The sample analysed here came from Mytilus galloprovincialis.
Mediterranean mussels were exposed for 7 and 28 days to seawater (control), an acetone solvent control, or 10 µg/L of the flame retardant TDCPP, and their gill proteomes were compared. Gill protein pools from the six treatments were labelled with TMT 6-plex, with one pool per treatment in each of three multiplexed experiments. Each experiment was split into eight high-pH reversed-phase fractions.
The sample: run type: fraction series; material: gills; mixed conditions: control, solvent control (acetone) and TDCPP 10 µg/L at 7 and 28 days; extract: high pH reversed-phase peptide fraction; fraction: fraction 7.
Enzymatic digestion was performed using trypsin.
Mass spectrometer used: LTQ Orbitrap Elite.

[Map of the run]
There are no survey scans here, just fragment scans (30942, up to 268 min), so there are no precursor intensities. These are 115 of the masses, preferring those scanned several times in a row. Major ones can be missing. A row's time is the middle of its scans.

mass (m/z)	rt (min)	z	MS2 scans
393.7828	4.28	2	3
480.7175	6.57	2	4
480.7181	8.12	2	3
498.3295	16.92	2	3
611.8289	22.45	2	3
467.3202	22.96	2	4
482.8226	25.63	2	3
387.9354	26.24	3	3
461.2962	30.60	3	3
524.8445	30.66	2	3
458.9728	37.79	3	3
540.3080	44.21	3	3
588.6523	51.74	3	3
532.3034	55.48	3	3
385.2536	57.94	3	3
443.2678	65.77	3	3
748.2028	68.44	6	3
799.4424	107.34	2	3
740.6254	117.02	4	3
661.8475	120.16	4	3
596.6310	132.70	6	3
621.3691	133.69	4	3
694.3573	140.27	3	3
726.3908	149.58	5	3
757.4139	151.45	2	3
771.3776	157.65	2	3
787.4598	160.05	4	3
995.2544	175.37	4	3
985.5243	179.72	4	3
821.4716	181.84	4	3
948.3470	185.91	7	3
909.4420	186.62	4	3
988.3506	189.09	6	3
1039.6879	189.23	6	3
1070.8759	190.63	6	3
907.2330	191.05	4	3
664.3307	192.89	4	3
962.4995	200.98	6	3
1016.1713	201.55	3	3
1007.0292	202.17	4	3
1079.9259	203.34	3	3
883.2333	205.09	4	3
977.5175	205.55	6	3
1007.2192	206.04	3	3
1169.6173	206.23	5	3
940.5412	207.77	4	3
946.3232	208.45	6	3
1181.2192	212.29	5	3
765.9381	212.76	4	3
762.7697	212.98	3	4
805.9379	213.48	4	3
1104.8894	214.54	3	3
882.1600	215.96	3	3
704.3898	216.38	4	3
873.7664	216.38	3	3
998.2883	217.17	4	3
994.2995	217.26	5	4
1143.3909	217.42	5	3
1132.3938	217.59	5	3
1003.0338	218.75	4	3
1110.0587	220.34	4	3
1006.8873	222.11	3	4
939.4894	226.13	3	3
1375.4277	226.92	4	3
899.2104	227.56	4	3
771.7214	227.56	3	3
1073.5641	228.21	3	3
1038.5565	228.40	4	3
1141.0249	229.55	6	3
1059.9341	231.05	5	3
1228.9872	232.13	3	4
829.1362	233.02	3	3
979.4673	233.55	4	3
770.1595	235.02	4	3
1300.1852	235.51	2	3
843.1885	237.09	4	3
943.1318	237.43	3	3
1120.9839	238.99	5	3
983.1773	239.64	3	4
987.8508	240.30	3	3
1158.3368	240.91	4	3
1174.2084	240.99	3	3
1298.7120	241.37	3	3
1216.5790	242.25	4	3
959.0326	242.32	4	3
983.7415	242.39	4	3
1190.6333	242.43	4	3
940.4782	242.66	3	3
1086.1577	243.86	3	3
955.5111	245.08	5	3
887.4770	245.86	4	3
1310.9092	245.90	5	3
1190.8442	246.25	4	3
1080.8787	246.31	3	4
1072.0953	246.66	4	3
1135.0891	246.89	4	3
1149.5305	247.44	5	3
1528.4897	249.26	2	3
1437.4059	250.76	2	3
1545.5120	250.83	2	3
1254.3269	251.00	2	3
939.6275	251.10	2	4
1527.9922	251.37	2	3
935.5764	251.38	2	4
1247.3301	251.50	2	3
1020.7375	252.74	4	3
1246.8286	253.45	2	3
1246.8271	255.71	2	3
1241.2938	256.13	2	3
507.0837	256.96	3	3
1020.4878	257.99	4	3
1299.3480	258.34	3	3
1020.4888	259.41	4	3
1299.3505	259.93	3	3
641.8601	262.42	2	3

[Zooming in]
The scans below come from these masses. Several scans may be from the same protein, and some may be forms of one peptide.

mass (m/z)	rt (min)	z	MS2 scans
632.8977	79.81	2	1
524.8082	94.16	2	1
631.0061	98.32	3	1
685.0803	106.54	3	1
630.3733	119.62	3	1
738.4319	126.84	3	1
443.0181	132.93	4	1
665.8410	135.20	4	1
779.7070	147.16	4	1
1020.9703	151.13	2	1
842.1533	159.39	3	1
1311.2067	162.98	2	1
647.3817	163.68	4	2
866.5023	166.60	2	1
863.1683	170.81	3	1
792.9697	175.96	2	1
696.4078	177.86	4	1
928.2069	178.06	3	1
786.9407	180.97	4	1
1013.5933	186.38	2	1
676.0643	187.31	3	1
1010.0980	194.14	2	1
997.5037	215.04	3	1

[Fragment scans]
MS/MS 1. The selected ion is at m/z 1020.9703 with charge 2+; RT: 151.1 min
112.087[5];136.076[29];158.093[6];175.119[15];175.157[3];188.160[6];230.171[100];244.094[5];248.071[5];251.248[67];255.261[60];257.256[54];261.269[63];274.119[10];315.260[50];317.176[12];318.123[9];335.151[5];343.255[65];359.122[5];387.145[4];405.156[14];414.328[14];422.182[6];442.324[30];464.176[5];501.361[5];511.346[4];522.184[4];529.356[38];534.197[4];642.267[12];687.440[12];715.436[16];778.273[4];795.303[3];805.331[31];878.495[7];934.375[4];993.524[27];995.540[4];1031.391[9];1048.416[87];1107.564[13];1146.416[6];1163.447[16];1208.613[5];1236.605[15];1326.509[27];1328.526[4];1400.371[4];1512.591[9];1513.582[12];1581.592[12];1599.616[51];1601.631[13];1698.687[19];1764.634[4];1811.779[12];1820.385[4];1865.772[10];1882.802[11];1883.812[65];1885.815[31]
Leading candidate: [+229.1629]-LVSWYDNEYGYSC[+57.0215]R
Certainty: very high
Source protein: Glyceraldehyde-3-phosphate dehydrogenase (MGAL_10B004219, A0A8B6DZ81)
Marked peaks:
175.119: y(1)
335.151: y(2)
422.182: y(3)
642.267: y(5)
805.331: y(6)
934.375: y(7)
1048.416: y(8)
1163.447: y(9)
1326.509: y(10)
1512.591: y(11)
1599.616: y(12)
1698.687: y(13)
343.255: b(1)
442.324: b(2)
529.356: b(3)
715.436: b(4)
878.495: b(5)
993.524: b(6)
1107.564: b(7)
1236.605: b(8)
158.093: y(1)-NH3
318.123: y(2)-NH3
405.156: y(3)-NH3
1031.391: y(8)-NH3
1146.416: y(9)-NH3
511.346: b(3)-H2O
315.260: a(1)
414.328: a(2)
501.361: a(3)
687.440: a(4)
1208.613: a(8)
244.094: int. NE
248.071: int. SC[+57.0215]
274.119: int. SW
359.122: int. DNE
464.176: int. NEYG
522.184: int. YDNE
112.087: Imm-R-NH3
136.076: Imm-Y
230.171: intact tag
1513.582: y(11) M+1

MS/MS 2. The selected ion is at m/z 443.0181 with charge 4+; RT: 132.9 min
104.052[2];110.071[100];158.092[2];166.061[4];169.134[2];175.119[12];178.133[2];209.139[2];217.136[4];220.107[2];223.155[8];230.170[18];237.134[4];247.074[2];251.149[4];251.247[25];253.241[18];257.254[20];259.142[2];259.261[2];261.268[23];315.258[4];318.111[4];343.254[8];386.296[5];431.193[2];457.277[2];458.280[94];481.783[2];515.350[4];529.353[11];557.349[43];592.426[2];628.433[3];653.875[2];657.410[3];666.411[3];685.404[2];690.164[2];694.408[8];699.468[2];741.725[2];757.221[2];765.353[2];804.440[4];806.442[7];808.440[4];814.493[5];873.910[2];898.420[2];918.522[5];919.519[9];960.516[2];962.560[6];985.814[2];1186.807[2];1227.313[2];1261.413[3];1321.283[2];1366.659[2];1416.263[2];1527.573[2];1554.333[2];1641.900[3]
Leading candidate: [+229.1629]-IDVHIMDALK[+229.1629]R
Certainty: very high
Source protein: threonine--tRNA ligase (MGAL_10B042601, A0A8B6C556)
Marked peaks:
175.119: y(1)
178.133: y(2)+++
962.560: y(6)
481.783: y(6)++
343.254: b(1)
458.280: b(2)
557.349: b(3)
694.408: b(4)
158.092: y(1)-NH3
515.350: y(2)-NH3
628.433: y(3)-NH3
699.468: y(4)-NH3
814.493: y(5)-NH3
315.258: a(1)
529.353: a(3)
666.411: a(4)
209.139: int. VH-CO
223.155: int. HI-CO
237.134: int. VH
247.074: int. MD
251.149: int. HI
318.111: int. MDA
431.193: int. IMDA
657.410: int. DALK[+229.1629]
104.052: Imm-M
110.071: Imm-H
230.170: intact tag

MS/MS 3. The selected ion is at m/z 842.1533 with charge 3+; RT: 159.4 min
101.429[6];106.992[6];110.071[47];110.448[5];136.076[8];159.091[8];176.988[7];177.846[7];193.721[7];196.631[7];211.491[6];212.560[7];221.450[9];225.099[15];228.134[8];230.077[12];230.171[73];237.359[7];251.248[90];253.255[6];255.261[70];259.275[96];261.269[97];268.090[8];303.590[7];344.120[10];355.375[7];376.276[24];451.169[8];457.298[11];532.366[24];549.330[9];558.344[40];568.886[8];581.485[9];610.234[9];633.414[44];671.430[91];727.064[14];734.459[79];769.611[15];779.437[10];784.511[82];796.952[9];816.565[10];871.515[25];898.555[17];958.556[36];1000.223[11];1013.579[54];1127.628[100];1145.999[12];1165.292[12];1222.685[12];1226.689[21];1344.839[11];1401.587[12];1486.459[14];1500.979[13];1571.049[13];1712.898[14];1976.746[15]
Leading candidate: [+229.1629]-INTLINDNVLNISHTTGVK[+229.1629]
Certainty: very high
Source protein: GDP-L-fucose synthase (MGAL_10B027456, A0A8B6CCQ1)
Marked peaks:
376.276: y(1)
532.366: y(3)
633.414: y(4)
734.459: y(5)
871.515: y(6)
958.556: y(7)
457.298: b(2)
558.344: b(3)
671.430: b(4)
784.511: b(5)
898.555: b(6)
1013.579: b(7)
1127.628: b(8)
1226.689: b(9)
225.099: int. SH
228.134: int. IN
230.077: int. ND
344.120: int. NDN
110.071: Imm-H
230.171: intact tag

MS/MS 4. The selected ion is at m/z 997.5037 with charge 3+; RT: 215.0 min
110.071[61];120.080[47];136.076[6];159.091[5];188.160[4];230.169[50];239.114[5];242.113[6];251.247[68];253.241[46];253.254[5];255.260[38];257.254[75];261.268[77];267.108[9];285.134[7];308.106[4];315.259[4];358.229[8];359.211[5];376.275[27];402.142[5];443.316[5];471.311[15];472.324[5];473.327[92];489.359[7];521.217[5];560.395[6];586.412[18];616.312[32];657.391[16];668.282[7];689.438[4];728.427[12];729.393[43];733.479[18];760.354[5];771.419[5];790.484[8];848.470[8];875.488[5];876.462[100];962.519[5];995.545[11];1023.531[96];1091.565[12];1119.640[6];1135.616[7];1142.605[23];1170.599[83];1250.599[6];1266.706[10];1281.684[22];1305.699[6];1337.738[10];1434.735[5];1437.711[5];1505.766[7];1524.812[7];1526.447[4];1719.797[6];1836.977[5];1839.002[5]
Leading candidate: [+229.1629]-EQELFFFHEWSPGSC[+57.0215]FFLPK[+229.1629]
Certainty: very high
Source protein: threonine--tRNA ligase (MGAL_10B042601, A0A8B6C556)
Marked peaks:
376.275: y(1)
473.327: y(2)
586.412: y(3)
733.479: y(4)
1281.684: y(9)
359.211: b(1)
616.312: b(3)
729.393: b(4)
876.462: b(5)
1023.531: b(6)
1170.599: b(7)
848.470: a(5)
1142.605: a(7)
239.114: int. HE-CO
242.113: int. SPG
267.108: int. HE
285.134: int. FH
308.106: int. C[+57.0215]F
402.142: int. PGSC[+57.0215]
110.071: Imm-H
120.080: Imm-F
159.091: Imm-W
230.169: intact tag
Probably mixed in: [+229.1629]-AGLWAFSEITEAIK[+229.1629], charge 2, m/z 997.57; its peaks: b(2) 358.229, b(3) 471.311, y(2) 489.359, y(3) 560.395, b(4) 657.391, y(4) 689.438, b(5) 728.427, y(5) 790.484, b(8) 1091.565, y(8) 1119.640, y(9) 1266.706, b(10) 1305.699, y(10) 1337.738, b(11) 1434.735

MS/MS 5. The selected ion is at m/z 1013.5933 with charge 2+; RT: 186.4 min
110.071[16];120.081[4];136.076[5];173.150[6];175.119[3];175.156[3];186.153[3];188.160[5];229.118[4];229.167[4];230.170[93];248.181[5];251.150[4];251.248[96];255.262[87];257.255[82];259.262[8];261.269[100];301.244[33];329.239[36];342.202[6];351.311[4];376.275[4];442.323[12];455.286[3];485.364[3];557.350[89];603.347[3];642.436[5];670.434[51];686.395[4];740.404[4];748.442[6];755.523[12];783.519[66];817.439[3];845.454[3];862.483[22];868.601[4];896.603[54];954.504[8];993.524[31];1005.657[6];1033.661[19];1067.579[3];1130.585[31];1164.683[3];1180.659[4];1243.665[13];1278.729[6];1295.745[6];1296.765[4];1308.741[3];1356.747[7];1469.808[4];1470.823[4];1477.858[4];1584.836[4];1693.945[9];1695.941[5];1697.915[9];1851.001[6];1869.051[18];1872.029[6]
Leading candidate: [+229.1629]-VIDLLLHMNK[+229.1629]VDSA
Certainty: very high
Source protein: Glyceraldehyde-3-phosphate dehydrogenase (MGAL_10B004219, A0A8B6DZ81)
Marked peaks:
748.442: y(5)
862.483: y(6)
993.524: y(7)
1130.585: y(8)
1243.665: y(9)
1356.747: y(10)
329.239: b(1)
442.323: b(2)
557.350: b(3)
670.434: b(4)
783.519: b(5)
896.603: b(6)
1033.661: b(7)
845.454: y(6)-NH3
301.244: a(1)
642.436: a(4)
755.523: a(5)
868.601: a(6)
229.118: int. ID
251.150: int. LH
342.202: int. IDL
455.286: int. IDLL
603.347: int. MNK[+229.1629]
740.404: int. HMNK[+229.1629]
110.071: Imm-H
230.170: intact tag

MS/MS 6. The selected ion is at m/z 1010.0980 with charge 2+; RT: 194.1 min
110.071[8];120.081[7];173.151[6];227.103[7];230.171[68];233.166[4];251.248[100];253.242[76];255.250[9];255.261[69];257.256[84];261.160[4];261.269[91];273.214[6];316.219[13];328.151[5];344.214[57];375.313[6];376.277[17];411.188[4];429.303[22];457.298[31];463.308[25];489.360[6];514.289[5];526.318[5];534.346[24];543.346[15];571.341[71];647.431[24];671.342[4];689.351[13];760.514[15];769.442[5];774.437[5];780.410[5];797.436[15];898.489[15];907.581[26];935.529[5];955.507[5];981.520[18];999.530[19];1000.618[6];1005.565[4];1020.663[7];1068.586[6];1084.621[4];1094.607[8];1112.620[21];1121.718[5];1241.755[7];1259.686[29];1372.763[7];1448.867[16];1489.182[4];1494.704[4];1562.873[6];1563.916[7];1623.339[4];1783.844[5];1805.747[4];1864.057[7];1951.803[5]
Leading candidate: [+229.1629]-NLNPETTLFIIASK[+229.1629]
Certainty: very high
Source protein: Glucose-6-phosphate isomerase (MGAL_10B071331, A0A8B6H328)
Marked peaks:
376.277: y(1)
463.308: y(2)
534.346: y(3)
647.431: y(4)
760.514: y(5)
907.581: y(6)
1020.663: y(7)
1121.718: y(8)
1448.867: y(11)
344.214: b(1)
457.298: b(2)
571.341: b(3)
797.436: b(5)
898.489: b(6)
999.530: b(7)
1112.620: b(8)
1259.686: b(9)
1372.763: b(10)
780.410: b(5)-NH3
981.520: b(7)-H2O
1094.607: b(8)-H2O
316.219: a(1)
429.303: a(2)
543.346: a(3)
769.442: a(5)
1084.621: a(8)
227.103: int. PE
233.166: int. LF-CO
261.160: int. LF
328.151: int. PET
689.351: int. PETTLF
120.081: Imm-F
230.171: intact tag

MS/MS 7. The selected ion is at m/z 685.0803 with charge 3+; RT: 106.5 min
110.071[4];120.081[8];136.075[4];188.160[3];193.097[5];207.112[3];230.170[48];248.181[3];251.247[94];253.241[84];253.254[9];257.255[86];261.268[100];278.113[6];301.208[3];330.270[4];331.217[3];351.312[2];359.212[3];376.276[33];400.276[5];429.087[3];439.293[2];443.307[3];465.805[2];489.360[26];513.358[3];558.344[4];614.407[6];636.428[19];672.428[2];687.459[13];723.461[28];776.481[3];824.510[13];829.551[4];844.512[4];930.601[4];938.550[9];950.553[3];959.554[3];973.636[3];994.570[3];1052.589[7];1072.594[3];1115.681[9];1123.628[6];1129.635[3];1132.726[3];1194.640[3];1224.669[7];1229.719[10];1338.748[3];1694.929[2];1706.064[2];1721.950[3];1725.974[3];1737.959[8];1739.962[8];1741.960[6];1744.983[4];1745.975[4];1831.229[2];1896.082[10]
Leading candidate: [+229.1629]-EK[+229.1629]LTANNTSFLK[+229.1629]
Certainty: very high
Source protein: Fas-associated protein with death domain (W5XUA9)
Marked peaks:
376.276: y(1)
489.360: y(2)
636.428: y(3)
723.461: y(4)
824.510: y(5)
938.550: y(6)
1052.589: y(7)
1123.628: y(8)
1224.669: y(9)
359.212: b(1)
829.551: b(3)
930.601: b(4)
465.805: b(4)++
1115.681: b(6)
558.344: b(6)++
1229.719: b(7)
331.217: a(1)
120.081: Imm-F
230.170: intact tag

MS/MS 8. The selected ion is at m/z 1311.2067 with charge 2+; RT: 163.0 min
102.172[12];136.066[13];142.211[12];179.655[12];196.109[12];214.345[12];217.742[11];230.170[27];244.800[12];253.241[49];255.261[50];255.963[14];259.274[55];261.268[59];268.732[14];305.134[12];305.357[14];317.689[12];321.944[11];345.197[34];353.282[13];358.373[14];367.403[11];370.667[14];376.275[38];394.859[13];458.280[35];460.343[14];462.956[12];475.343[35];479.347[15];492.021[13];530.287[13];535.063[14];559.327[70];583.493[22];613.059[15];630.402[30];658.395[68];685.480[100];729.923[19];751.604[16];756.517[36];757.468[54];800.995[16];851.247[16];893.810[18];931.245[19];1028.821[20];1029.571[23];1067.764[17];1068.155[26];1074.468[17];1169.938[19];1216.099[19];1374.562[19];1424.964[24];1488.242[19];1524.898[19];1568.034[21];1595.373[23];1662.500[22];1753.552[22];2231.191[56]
Leading candidate: [+229.1629]-DLTVVSNASC[+57.0215]TTNC[+57.0215]LAPLVK[+229.1629]
Certainty: very high
Source protein: Glyceraldehyde-3-phosphate dehydrogenase (MGAL_10B004219, A0A8B6DZ81)
Marked peaks:
376.275: y(1)
475.343: y(2)
685.480: y(4)
756.517: y(5)
345.197: b(1)
458.280: b(2)
559.327: b(3)
658.395: b(4)
757.468: b(5)
1029.571: b(8)
630.402: a(4)
230.170: intact tag

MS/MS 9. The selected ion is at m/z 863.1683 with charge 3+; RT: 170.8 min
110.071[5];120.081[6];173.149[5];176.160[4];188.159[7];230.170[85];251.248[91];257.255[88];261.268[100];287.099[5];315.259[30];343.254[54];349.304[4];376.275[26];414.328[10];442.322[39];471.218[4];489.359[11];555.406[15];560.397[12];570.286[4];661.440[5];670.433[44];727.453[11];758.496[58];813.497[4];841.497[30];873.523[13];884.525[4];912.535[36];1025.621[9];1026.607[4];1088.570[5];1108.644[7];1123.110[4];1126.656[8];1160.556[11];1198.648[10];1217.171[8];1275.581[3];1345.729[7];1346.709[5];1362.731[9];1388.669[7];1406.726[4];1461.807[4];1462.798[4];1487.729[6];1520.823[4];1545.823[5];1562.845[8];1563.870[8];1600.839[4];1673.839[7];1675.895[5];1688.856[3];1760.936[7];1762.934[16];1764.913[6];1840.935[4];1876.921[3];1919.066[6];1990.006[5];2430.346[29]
Leading candidate: [+229.1629]-LVIN[+0.9840]GNAITVFGERDPTAIK[+229.1629]
Certainty: very high
Source protein: Glyceraldehyde-3-phosphate dehydrogenase (MGAL_10B004219, A0A8B6DZ81)
Marked peaks:
376.275: y(1)
489.359: y(2)
560.397: y(3)
661.440: y(4)
758.496: y(5)
873.523: y(6)
343.254: b(1)
442.322: b(2)
555.406: b(3)
670.433: b(4)
727.453: b(5)
841.497: b(6)
912.535: b(7)
1025.621: b(8)
1126.656: b(9)
1345.729: y(10)-NH3
315.259: a(1)
414.328: a(2)
813.497: a(6)
287.099: int. N[+0.9840]GN
120.081: Imm-F
230.170: intact tag

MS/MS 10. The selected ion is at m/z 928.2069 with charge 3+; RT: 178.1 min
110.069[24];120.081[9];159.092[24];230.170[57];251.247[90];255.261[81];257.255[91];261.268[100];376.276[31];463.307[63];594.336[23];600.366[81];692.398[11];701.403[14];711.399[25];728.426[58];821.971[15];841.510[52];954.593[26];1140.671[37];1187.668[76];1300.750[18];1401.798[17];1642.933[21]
Leading candidate: [+229.1629]-EK[+229.1629]ENIDITLQWLIQHSK[+229.1629]
Certainty: very high
Source protein: ADP-ribosylation factor-like protein 8 (MGAL_10B019111, A0A8B6CBV0)
Marked peaks:
376.276: y(1)
463.307: y(2)
600.366: y(3)
728.426: y(4)
841.510: y(5)
954.593: y(6)
1140.671: y(7)
1187.668: b(6)
594.336: b(6)++
1300.750: b(7)
1401.798: b(8)
701.403: b(8)++
1642.933: b(10)
821.971: b(10)++
711.399: y(4)-NH3
692.398: b(8)-H2O++
110.069: Imm-H
159.092: Imm-W
230.170: intact tag

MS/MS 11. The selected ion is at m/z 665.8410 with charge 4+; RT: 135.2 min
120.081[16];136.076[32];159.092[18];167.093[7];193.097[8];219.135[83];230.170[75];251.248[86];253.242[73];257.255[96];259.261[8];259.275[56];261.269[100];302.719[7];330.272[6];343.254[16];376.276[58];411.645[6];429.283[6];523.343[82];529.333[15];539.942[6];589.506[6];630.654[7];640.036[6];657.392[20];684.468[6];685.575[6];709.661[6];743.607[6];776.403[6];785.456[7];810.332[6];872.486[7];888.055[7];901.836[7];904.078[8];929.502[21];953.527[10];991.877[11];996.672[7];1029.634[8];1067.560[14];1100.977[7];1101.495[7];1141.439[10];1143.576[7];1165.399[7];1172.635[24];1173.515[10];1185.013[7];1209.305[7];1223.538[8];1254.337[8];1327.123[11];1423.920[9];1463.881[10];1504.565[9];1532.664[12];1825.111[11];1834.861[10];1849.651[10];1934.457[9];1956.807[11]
Leading candidate: [+229.1629]-LWQQSGHWQHYDDNIFK[+229.1629]
Certainty: very high
Source protein: threonine--tRNA ligase (MGAL_10B042601, A0A8B6C556)
Marked peaks:
376.276: y(1)
523.343: y(2)
1143.576: y(7)
343.254: b(1)
529.333: b(2)
657.392: b(3)
785.456: b(4)
872.486: b(5)
929.502: b(6)
120.081: Imm-F
136.076: Imm-Y
159.092: Imm-W
230.170: intact tag

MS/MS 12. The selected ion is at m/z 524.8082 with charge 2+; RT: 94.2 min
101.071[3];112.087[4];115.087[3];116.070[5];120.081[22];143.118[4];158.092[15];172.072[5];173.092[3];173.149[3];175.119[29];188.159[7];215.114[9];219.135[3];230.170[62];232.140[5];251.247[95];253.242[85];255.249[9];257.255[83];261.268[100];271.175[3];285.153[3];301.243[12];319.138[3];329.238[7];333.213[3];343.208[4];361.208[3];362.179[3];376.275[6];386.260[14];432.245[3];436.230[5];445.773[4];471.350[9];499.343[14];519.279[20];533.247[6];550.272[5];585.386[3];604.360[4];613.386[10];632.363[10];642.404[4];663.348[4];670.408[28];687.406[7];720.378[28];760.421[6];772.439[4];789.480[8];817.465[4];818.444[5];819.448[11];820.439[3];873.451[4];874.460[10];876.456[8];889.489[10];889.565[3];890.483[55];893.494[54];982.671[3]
Leading candidate: [+229.1629]-VGINGFGR
Certainty: very high
Source protein: Glyceraldehyde-3-phosphate dehydrogenase (MGAL_10B004219, A0A8B6DZ81)
Marked peaks:
175.119: y(1)
232.140: y(2)
436.230: y(4)
550.272: y(5)
720.378: y(7)
329.238: b(1)
386.260: b(2)
499.343: b(3)
613.386: b(4)
670.408: b(5)
158.092: y(1)-NH3
215.114: y(2)-NH3
362.179: y(3)-NH3
533.247: y(5)-NH3
301.243: a(1)
471.350: a(3)
285.153: int. GIN
319.138: int. NGF
112.087: Imm-R-NH3
120.081: Imm-F
230.170: intact tag

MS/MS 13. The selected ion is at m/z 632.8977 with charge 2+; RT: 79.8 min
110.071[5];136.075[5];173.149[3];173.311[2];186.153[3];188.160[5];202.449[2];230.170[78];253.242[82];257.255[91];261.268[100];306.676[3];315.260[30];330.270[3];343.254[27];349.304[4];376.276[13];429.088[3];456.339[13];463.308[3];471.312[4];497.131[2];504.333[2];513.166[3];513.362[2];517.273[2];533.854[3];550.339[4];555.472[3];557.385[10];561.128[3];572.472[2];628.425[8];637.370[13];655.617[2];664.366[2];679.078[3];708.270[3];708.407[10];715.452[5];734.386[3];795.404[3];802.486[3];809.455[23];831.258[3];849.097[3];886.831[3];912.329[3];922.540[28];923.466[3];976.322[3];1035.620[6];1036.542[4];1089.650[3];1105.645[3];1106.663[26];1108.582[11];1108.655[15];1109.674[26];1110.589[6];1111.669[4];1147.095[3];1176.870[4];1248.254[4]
Leading candidate: [+229.1629]-IITASSSK[+229.1629]
Certainty: very high
Source protein: KN motif and ankyrin repeat domain-containing protein 1 (MGAL_10B043604, A0A8B6BFG0)
Marked peaks:
376.276: y(1)
463.308: y(2)
550.339: y(3)
637.370: y(4)
708.407: y(5)
809.455: y(6)
922.540: y(7)
343.254: b(1)
456.339: b(2)
557.385: b(3)
628.425: b(4)
715.452: b(5)
802.486: b(6)
315.260: a(1)
230.170: intact tag

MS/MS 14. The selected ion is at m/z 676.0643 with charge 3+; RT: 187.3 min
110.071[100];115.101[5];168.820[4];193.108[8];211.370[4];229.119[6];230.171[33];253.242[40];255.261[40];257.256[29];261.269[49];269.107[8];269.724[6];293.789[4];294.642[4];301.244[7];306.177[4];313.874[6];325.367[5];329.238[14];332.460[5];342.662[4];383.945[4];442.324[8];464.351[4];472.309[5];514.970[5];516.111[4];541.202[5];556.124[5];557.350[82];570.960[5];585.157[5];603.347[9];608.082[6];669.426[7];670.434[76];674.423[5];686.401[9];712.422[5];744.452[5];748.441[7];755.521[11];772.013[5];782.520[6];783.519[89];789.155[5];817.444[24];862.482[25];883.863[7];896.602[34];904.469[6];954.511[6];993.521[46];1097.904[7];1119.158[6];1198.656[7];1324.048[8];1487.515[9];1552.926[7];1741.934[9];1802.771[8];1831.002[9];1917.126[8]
The same neutral mass as scan 5, in a different charge state. The peaks in common include scan 5's b(2), b(3), b(4), b(5), b(6), y(5), y(6) and y(7).
Leading candidate: [+229.1629]-VIDLLLHMNK[+229.1629]VDSA
Certainty: very high
Source protein: Glyceraldehyde-3-phosphate dehydrogenase (MGAL_10B004219, A0A8B6DZ81)
Marked peaks:
748.441: y(5)
862.482: y(6)
993.521: y(7)
329.238: b(1)
442.324: b(2)
557.350: b(3)
670.434: b(4)
783.519: b(5)
896.602: b(6)
301.244: a(1)
755.521: a(5)
229.119: int. ID
269.107: int. HM
472.309: int. NK[+229.1629]
603.347: int. MNK[+229.1629]
686.401: int. NK[+229.1629]VD
110.071: Imm-H
230.171: intact tag

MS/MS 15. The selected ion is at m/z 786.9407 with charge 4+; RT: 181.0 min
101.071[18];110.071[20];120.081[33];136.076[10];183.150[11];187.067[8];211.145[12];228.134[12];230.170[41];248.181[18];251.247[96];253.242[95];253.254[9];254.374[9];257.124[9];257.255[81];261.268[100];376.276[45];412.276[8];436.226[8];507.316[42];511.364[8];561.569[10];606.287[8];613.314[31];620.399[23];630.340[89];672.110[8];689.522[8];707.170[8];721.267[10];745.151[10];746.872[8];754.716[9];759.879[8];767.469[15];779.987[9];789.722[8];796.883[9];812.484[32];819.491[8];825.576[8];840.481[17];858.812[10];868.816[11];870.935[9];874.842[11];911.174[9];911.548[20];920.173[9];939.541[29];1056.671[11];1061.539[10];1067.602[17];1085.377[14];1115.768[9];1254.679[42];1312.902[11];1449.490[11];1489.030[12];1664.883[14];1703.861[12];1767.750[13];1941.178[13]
Leading candidate: [+229.1629]-REDPIVQQQLNALRPEFNFLMK[+229.1629]
Certainty: high
Source protein: Fas-associated protein with death domain (W5XUA9)
Marked peaks:
376.276: y(1)
507.316: y(2)
620.399: y(3)
767.469: y(4)
1254.679: y(8)
630.340: b(3)
840.481: b(5)
939.541: b(6)
1067.602: b(7)
613.314: b(3)-NH3
812.484: a(5)
911.548: a(6)
101.071: Imm-Q
120.081: Imm-F
230.170: intact tag

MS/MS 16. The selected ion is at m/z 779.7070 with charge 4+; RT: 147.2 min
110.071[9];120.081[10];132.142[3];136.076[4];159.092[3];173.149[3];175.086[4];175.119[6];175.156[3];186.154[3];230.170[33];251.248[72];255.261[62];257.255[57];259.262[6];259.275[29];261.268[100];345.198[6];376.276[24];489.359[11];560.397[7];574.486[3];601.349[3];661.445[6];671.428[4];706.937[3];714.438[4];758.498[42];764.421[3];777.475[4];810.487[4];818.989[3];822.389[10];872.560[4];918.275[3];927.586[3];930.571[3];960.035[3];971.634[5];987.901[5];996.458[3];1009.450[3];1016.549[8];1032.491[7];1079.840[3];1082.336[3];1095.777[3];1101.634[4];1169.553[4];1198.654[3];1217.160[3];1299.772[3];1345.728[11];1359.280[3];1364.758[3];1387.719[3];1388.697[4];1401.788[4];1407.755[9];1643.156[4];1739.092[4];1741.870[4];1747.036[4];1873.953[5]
Against scan 9, this peptide measures about 528.32 Da heavier. Shared peaks include that scan's y(1), y(2), y(3), y(4) and y(5).
Leading candidate: [+229.1629]-DGK[+229.1629]LVINGNAITVFGERDPTAIK[+229.1629]
Certainty: high
Source protein: Glyceraldehyde-3-phosphate dehydrogenase (MGAL_10B004219, A0A8B6DZ81)
Marked peaks:
376.276: y(1)
489.359: y(2)
560.397: y(3)
661.445: y(4)
758.498: y(5)
1016.549: y(17)++
345.198: b(1)
872.560: b(4)
971.634: b(5)
777.475: b(11)++
1198.654: y(9)-NH3
1345.728: y(10)-NH3
818.989: b(12)-H2O++
120.081: Imm-F
230.170: intact tag

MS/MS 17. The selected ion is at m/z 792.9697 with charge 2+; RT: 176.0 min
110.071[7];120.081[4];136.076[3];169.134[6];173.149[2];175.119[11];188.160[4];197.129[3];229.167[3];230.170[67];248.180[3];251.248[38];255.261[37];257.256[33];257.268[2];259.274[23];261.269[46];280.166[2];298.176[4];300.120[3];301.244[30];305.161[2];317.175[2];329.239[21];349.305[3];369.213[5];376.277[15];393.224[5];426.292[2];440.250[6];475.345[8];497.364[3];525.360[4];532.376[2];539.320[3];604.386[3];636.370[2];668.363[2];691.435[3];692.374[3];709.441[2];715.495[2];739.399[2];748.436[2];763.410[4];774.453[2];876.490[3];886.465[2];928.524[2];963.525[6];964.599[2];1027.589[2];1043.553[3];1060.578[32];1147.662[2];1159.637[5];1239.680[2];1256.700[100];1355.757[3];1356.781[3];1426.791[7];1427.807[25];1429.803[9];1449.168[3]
Leading candidate: [+229.1629]-VPVPSLAAVEAFR
Certainty: very high
Source protein: Maestro heat-like repeat-containing protein family member 1 (MGAL_10B034586, A0A8B6GHN6)
Marked peaks:
175.119: y(1)
393.224: y(3)
692.374: y(6)
763.410: y(7)
876.490: y(8)
963.525: y(9)
1060.578: y(10)
1159.637: y(11)
1256.700: y(12)
329.239: b(1)
426.292: b(2)
525.360: b(3)
709.441: b(5)
964.599: b(8)
305.161: y(2)-NH3
1043.553: y(10)-NH3
1239.680: y(12)-NH3
691.435: b(5)-H2O
301.244: a(1)
497.364: a(3)
280.166: int. PSL-H2O
298.176: int. PSL
369.213: int. PSLA
440.250: int. PSLAA
539.320: int. PSLAAV
120.081: Imm-F
230.170: intact tag

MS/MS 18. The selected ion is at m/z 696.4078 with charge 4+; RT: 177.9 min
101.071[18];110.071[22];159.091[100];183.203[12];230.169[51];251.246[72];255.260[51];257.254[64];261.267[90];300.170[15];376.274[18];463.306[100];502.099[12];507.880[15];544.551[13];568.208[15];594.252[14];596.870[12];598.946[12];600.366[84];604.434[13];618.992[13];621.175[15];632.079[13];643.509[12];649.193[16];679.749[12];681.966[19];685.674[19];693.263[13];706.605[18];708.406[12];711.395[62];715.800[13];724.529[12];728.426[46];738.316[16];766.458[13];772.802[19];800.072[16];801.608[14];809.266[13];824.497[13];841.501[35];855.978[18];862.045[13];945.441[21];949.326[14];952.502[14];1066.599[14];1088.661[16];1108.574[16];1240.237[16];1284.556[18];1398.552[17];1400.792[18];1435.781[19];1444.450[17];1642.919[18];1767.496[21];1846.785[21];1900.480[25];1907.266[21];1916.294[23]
The same neutral mass as scan 10, at another charge and at about the same time. Recurring here: scan 10's b(10), y(1), y(2), y(3), y(4) and y(5).
Leading candidate: [+229.1629]-EK[+229.1629]ENIDITLQWLIQHSK[+229.1629]
Certainty: high
Source protein: ADP-ribosylation factor-like protein 8 (MGAL_10B019111, A0A8B6CBV0)
Marked peaks:
376.274: y(1)
463.306: y(2)
600.366: y(3)
728.426: y(4)
841.501: y(5)
855.978: y(12)++
1642.919: b(10)
711.395: y(4)-NH3
824.497: y(5)-NH3
101.071: Imm-Q
110.071: Imm-H
159.091: Imm-W
230.169: intact tag

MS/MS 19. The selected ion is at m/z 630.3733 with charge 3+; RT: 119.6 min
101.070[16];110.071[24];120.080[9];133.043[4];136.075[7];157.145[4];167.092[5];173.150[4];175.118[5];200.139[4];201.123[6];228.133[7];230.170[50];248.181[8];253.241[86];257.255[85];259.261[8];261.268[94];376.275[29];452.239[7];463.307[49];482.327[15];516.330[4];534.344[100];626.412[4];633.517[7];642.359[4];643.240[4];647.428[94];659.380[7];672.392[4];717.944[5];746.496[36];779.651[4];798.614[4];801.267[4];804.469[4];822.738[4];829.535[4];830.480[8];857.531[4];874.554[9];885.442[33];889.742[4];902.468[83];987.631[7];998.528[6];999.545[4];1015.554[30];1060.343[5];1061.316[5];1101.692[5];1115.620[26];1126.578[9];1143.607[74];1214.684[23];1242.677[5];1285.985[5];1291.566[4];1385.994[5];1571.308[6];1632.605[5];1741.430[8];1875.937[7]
Leading candidate: [+229.1629]-RIC[+57.0215]QDLQVLASK[+229.1629]
Certainty: very high
Source protein: Propionyl-CoA carboxylase beta chain, mitochondrial (MGAL_10B075948, A0A8B6EPF5)
Marked peaks:
376.275: y(1)
463.307: y(2)
534.344: y(3)
647.428: y(4)
746.496: y(5)
874.554: y(6)
987.631: y(7)
659.380: b(3)
902.468: b(5)
1015.554: b(6)
1143.607: b(7)
1242.677: b(8)
516.330: y(3)-H2O
857.531: y(6)-NH3
482.327: b(2)-NH3
642.359: b(3)-NH3
885.442: b(5)-NH3
998.528: b(6)-NH3
1126.578: b(7)-NH3
1115.620: a(7)
1214.684: a(8)
200.139: int. QV-CO
228.133: int. QV
101.070: Imm-Q
133.043: Imm-C(cam)
230.170: intact tag

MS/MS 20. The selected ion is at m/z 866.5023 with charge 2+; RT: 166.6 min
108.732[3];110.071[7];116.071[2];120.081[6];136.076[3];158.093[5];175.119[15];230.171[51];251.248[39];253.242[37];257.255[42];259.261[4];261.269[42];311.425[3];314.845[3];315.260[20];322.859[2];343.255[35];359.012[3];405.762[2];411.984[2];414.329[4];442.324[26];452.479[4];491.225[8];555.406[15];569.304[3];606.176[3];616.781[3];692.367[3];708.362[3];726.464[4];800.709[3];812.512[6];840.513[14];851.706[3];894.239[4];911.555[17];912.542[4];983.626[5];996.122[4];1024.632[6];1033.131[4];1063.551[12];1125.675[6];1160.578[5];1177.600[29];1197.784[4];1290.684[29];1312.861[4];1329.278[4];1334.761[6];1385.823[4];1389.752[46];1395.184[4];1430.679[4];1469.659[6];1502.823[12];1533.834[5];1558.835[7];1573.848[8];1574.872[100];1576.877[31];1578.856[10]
Compared with scan 9, this peptide measures about 855.49 Da lighter. Recurring here: that scan's b(1), b(2) and b(3).
Leading candidate: [+229.1629]-LVINGNAITVFGER
Certainty: very high
Source protein: Glyceraldehyde-3-phosphate dehydrogenase (MGAL_10B004219, A0A8B6DZ81)
Marked peaks:
175.119: y(1)
708.362: y(6)
1063.551: y(10)
1177.600: y(11)
1290.684: y(12)
1389.752: y(13)
343.255: b(1)
442.324: b(2)
555.406: b(3)
726.464: b(5)
840.513: b(6)
911.555: b(7)
1024.632: b(8)
1125.675: b(9)
158.093: y(1)-NH3
491.225: y(4)-NH3
1160.578: y(11)-NH3
315.260: a(1)
414.329: a(2)
120.081: Imm-F
230.171: intact tag

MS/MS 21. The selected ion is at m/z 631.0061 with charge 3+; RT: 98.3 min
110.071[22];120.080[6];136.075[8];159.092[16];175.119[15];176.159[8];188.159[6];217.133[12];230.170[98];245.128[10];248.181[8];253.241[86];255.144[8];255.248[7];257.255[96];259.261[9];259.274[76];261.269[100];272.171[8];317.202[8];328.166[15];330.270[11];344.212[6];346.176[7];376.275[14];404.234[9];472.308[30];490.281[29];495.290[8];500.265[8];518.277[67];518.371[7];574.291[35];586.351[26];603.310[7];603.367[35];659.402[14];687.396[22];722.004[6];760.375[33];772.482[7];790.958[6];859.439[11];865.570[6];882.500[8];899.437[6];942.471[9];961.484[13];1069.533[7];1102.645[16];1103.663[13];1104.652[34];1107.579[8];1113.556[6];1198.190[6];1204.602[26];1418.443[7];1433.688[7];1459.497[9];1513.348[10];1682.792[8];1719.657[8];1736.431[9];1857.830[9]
Leading candidate: K[+229.1629]NNTPFTVWGTGSPR
Certainty: high
Source protein: GDP-L-fucose synthase (MGAL_10B027456, A0A8B6CCQ1)
Marked peaks:
175.119: y(1)
272.171: y(2)
574.291: y(6)
760.375: y(7)
859.439: y(8)
1204.602: y(11)
472.308: b(2)
586.351: b(3)
687.396: b(4)
255.144: y(2)-NH3
942.471: y(9)-H2O
330.270: a(1)
659.402: a(4)
328.166: int. TPF-H2O
346.176: int. TPF
120.080: Imm-F
159.092: Imm-W
230.170: intact tag

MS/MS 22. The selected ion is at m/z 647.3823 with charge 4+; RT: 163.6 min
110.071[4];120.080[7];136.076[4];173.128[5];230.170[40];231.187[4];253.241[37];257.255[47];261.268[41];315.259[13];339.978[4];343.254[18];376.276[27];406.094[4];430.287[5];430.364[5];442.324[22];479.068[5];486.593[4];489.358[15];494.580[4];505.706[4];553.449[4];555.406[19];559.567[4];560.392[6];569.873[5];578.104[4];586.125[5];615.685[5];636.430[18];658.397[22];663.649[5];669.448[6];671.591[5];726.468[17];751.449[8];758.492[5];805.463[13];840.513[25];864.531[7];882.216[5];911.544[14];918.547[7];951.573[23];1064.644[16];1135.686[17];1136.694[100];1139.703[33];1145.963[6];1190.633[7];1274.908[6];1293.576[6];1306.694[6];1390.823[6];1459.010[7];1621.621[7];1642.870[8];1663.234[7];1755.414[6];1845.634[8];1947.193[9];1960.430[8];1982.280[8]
Compared with scan 9, this peptide measures about 0.98 Da lighter. The peaks in common include scan 9's b(1), b(2), b(3), y(1), y(2), y(3) and y(5). Shifted by that mass: that scan's b(4) to 669.448, b(5) to 726.468, b(6) to 840.513, b(7) to 911.544.
Leading candidate: [+229.1629]-LVINGNAITVFGERDPTAIK[+229.1629]
Certainty: very high
Source protein: Glyceraldehyde-3-phosphate dehydrogenase (MGAL_10B004219, A0A8B6DZ81)
Marked peaks:
376.276: y(1)
489.358: y(2)
560.392: y(3)
758.492: y(5)
343.254: b(1)
442.324: b(2)
555.406: b(3)
669.448: b(4)
726.468: b(5)
840.513: b(6)
911.544: b(7)
315.259: a(1)
120.080: Imm-F
230.170: intact tag

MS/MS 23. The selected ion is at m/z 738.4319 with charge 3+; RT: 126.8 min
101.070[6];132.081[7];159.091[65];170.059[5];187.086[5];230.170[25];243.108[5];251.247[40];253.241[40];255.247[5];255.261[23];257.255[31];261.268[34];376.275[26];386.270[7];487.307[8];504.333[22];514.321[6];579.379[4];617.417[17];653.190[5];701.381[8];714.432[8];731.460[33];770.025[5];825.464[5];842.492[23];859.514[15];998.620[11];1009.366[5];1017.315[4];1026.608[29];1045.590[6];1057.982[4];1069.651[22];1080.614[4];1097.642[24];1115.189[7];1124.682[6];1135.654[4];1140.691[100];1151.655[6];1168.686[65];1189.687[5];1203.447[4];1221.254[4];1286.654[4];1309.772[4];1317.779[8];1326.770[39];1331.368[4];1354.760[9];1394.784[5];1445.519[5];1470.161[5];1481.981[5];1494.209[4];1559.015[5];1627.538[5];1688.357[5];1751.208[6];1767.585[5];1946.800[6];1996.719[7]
Leading candidate: [+229.1629]-RPLLTSEAAWQNLQK[+229.1629]
Certainty: very high
Source protein: Glucose-6-phosphate isomerase (MGAL_10B071331, A0A8B6H328)
Marked peaks:
376.275: y(1)
504.333: y(2)
617.417: y(3)
731.460: y(4)
859.514: y(5)
1045.590: y(6)
386.270: b(1)
1026.608: b(7)
1097.642: b(8)
1168.686: b(9)
1354.760: b(10)
487.307: y(2)-NH3
714.432: y(4)-NH3
842.492: y(5)-NH3
579.379: b(3)-NH3
1080.614: b(8)-NH3
1151.655: b(9)-NH3
998.620: a(7)
1069.651: a(8)
1140.691: a(9)
1326.770: a(10)
243.108: int. QN
101.070: Imm-Q
159.091: Imm-W
230.170: intact tag

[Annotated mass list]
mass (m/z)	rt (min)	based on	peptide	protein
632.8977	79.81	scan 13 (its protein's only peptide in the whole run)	[+229.1629]-IITASSSK[+229.1629]	KN motif and ankyrin repeat domain-containing protein 1 (A0A8B6BFG0) (rests on one peptide)
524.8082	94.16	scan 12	[+229.1629]-VGINGFGR	Glyceraldehyde-3-phosphate dehydrogenase (A0A8B6DZ81)
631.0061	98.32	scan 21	K[+229.1629]NNTPFTVWGTGSPR	GDP-L-fucose synthase (A0A8B6CCQ1)
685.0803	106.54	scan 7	[+229.1629]-EK[+229.1629]LTANNTSFLK[+229.1629]	Fas-associated protein with death domain (W5XUA9)
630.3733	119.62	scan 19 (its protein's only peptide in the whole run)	[+229.1629]-RIC[+57.0215]QDLQVLASK[+229.1629]	Propionyl-CoA carboxylase beta chain, mitochondrial (A0A8B6EPF5) (rests on one peptide)
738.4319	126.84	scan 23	[+229.1629]-RPLLTSEAAWQNLQK[+229.1629]	Glucose-6-phosphate isomerase (A0A8B6H328)
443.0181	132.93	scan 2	[+229.1629]-IDVHIMDALK[+229.1629]R	threonine--tRNA ligase (A0A8B6C556)
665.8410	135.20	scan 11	[+229.1629]-LWQQSGHWQHYDDNIFK[+229.1629]	threonine--tRNA ligase (A0A8B6C556)
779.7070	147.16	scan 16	[+229.1629]-DGK[+229.1629]LVINGNAITVFGERDPTAIK[+229.1629]	Glyceraldehyde-3-phosphate dehydrogenase (A0A8B6DZ81)
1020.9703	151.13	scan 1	[+229.1629]-LVSWYDNEYGYSC[+57.0215]R	Glyceraldehyde-3-phosphate dehydrogenase (A0A8B6DZ81)
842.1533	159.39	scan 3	[+229.1629]-INTLINDNVLNISHTTGVK[+229.1629]	GDP-L-fucose synthase (A0A8B6CCQ1)
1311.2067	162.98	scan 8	[+229.1629]-DLTVVSNASC[+57.0215]TTNC[+57.0215]LAPLVK[+229.1629]	Glyceraldehyde-3-phosphate dehydrogenase (A0A8B6DZ81)
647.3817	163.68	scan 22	[+229.1629]-LVINGNAITVFGERDPTAIK[+229.1629]	Glyceraldehyde-3-phosphate dehydrogenase (A0A8B6DZ81)
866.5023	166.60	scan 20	[+229.1629]-LVINGNAITVFGER	Glyceraldehyde-3-phosphate dehydrogenase (A0A8B6DZ81)
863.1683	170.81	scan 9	[+229.1629]-LVIN[+0.9840]GNAITVFGERDPTAIK[+229.1629]	Glyceraldehyde-3-phosphate dehydrogenase (A0A8B6DZ81)
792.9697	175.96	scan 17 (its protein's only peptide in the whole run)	[+229.1629]-VPVPSLAAVEAFR	Maestro heat-like repeat-containing protein family member 1 (A0A8B6GHN6) (rests on one peptide)
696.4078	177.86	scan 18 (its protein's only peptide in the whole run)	[+229.1629]-EK[+229.1629]ENIDITLQWLIQHSK[+229.1629]	ADP-ribosylation factor-like protein 8 (A0A8B6CBV0) (rests on one peptide)
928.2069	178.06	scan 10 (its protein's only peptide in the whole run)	[+229.1629]-EK[+229.1629]ENIDITLQWLIQHSK[+229.1629]	ADP-ribosylation factor-like protein 8 (A0A8B6CBV0) (rests on one peptide)
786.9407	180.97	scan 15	[+229.1629]-REDPIVQQQLNALRPEFNFLMK[+229.1629]	Fas-associated protein with death domain (W5XUA9)
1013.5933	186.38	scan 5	[+229.1629]-VIDLLLHMNK[+229.1629]VDSA	Glyceraldehyde-3-phosphate dehydrogenase (A0A8B6DZ81)
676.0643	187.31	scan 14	[+229.1629]-VIDLLLHMNK[+229.1629]VDSA	Glyceraldehyde-3-phosphate dehydrogenase (A0A8B6DZ81)
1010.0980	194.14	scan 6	[+229.1629]-NLNPETTLFIIASK[+229.1629]	Glucose-6-phosphate isomerase (A0A8B6H328)
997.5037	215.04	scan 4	[+229.1629]-EQELFFFHEWSPGSC[+57.0215]FFLPK[+229.1629]	threonine--tRNA ligase (A0A8B6C556)

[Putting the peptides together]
- Scans 1, 5, 8, 9, 12, 14, 16, 20 and 22: 7 peptides of Glyceraldehyde-3-phosphate dehydrogenase (MGAL_10B004219, A0A8B6DZ81). These scans cover residues 5-12, 62-84, 141-160 and 308-335 of its 335 residues.
- Scans 2, 4 and 11: 3 peptides of threonine--tRNA ligase (MGAL_10B042601, A0A8B6C556). These scans cover residues 335-354, 388-404 and 550-560 of its 728 residues.
- Scans 3 and 21: 2 peptides of GDP-L-fucose synthase (MGAL_10B027456, A0A8B6CCQ1). These scans cover residues 86-104 and 197-211 of its 318 residues.
- Scans 6 and 23: 2 peptides of Glucose-6-phosphate isomerase (MGAL_10B071331, A0A8B6H328). These scans cover residues 6-20 and 202-215 of its 561 residues.
- Scans 7 and 15: 2 peptides of Fas-associated protein with death domain (W5XUA9). These scans cover residues 55-66 and 138-159 of its 237 residues.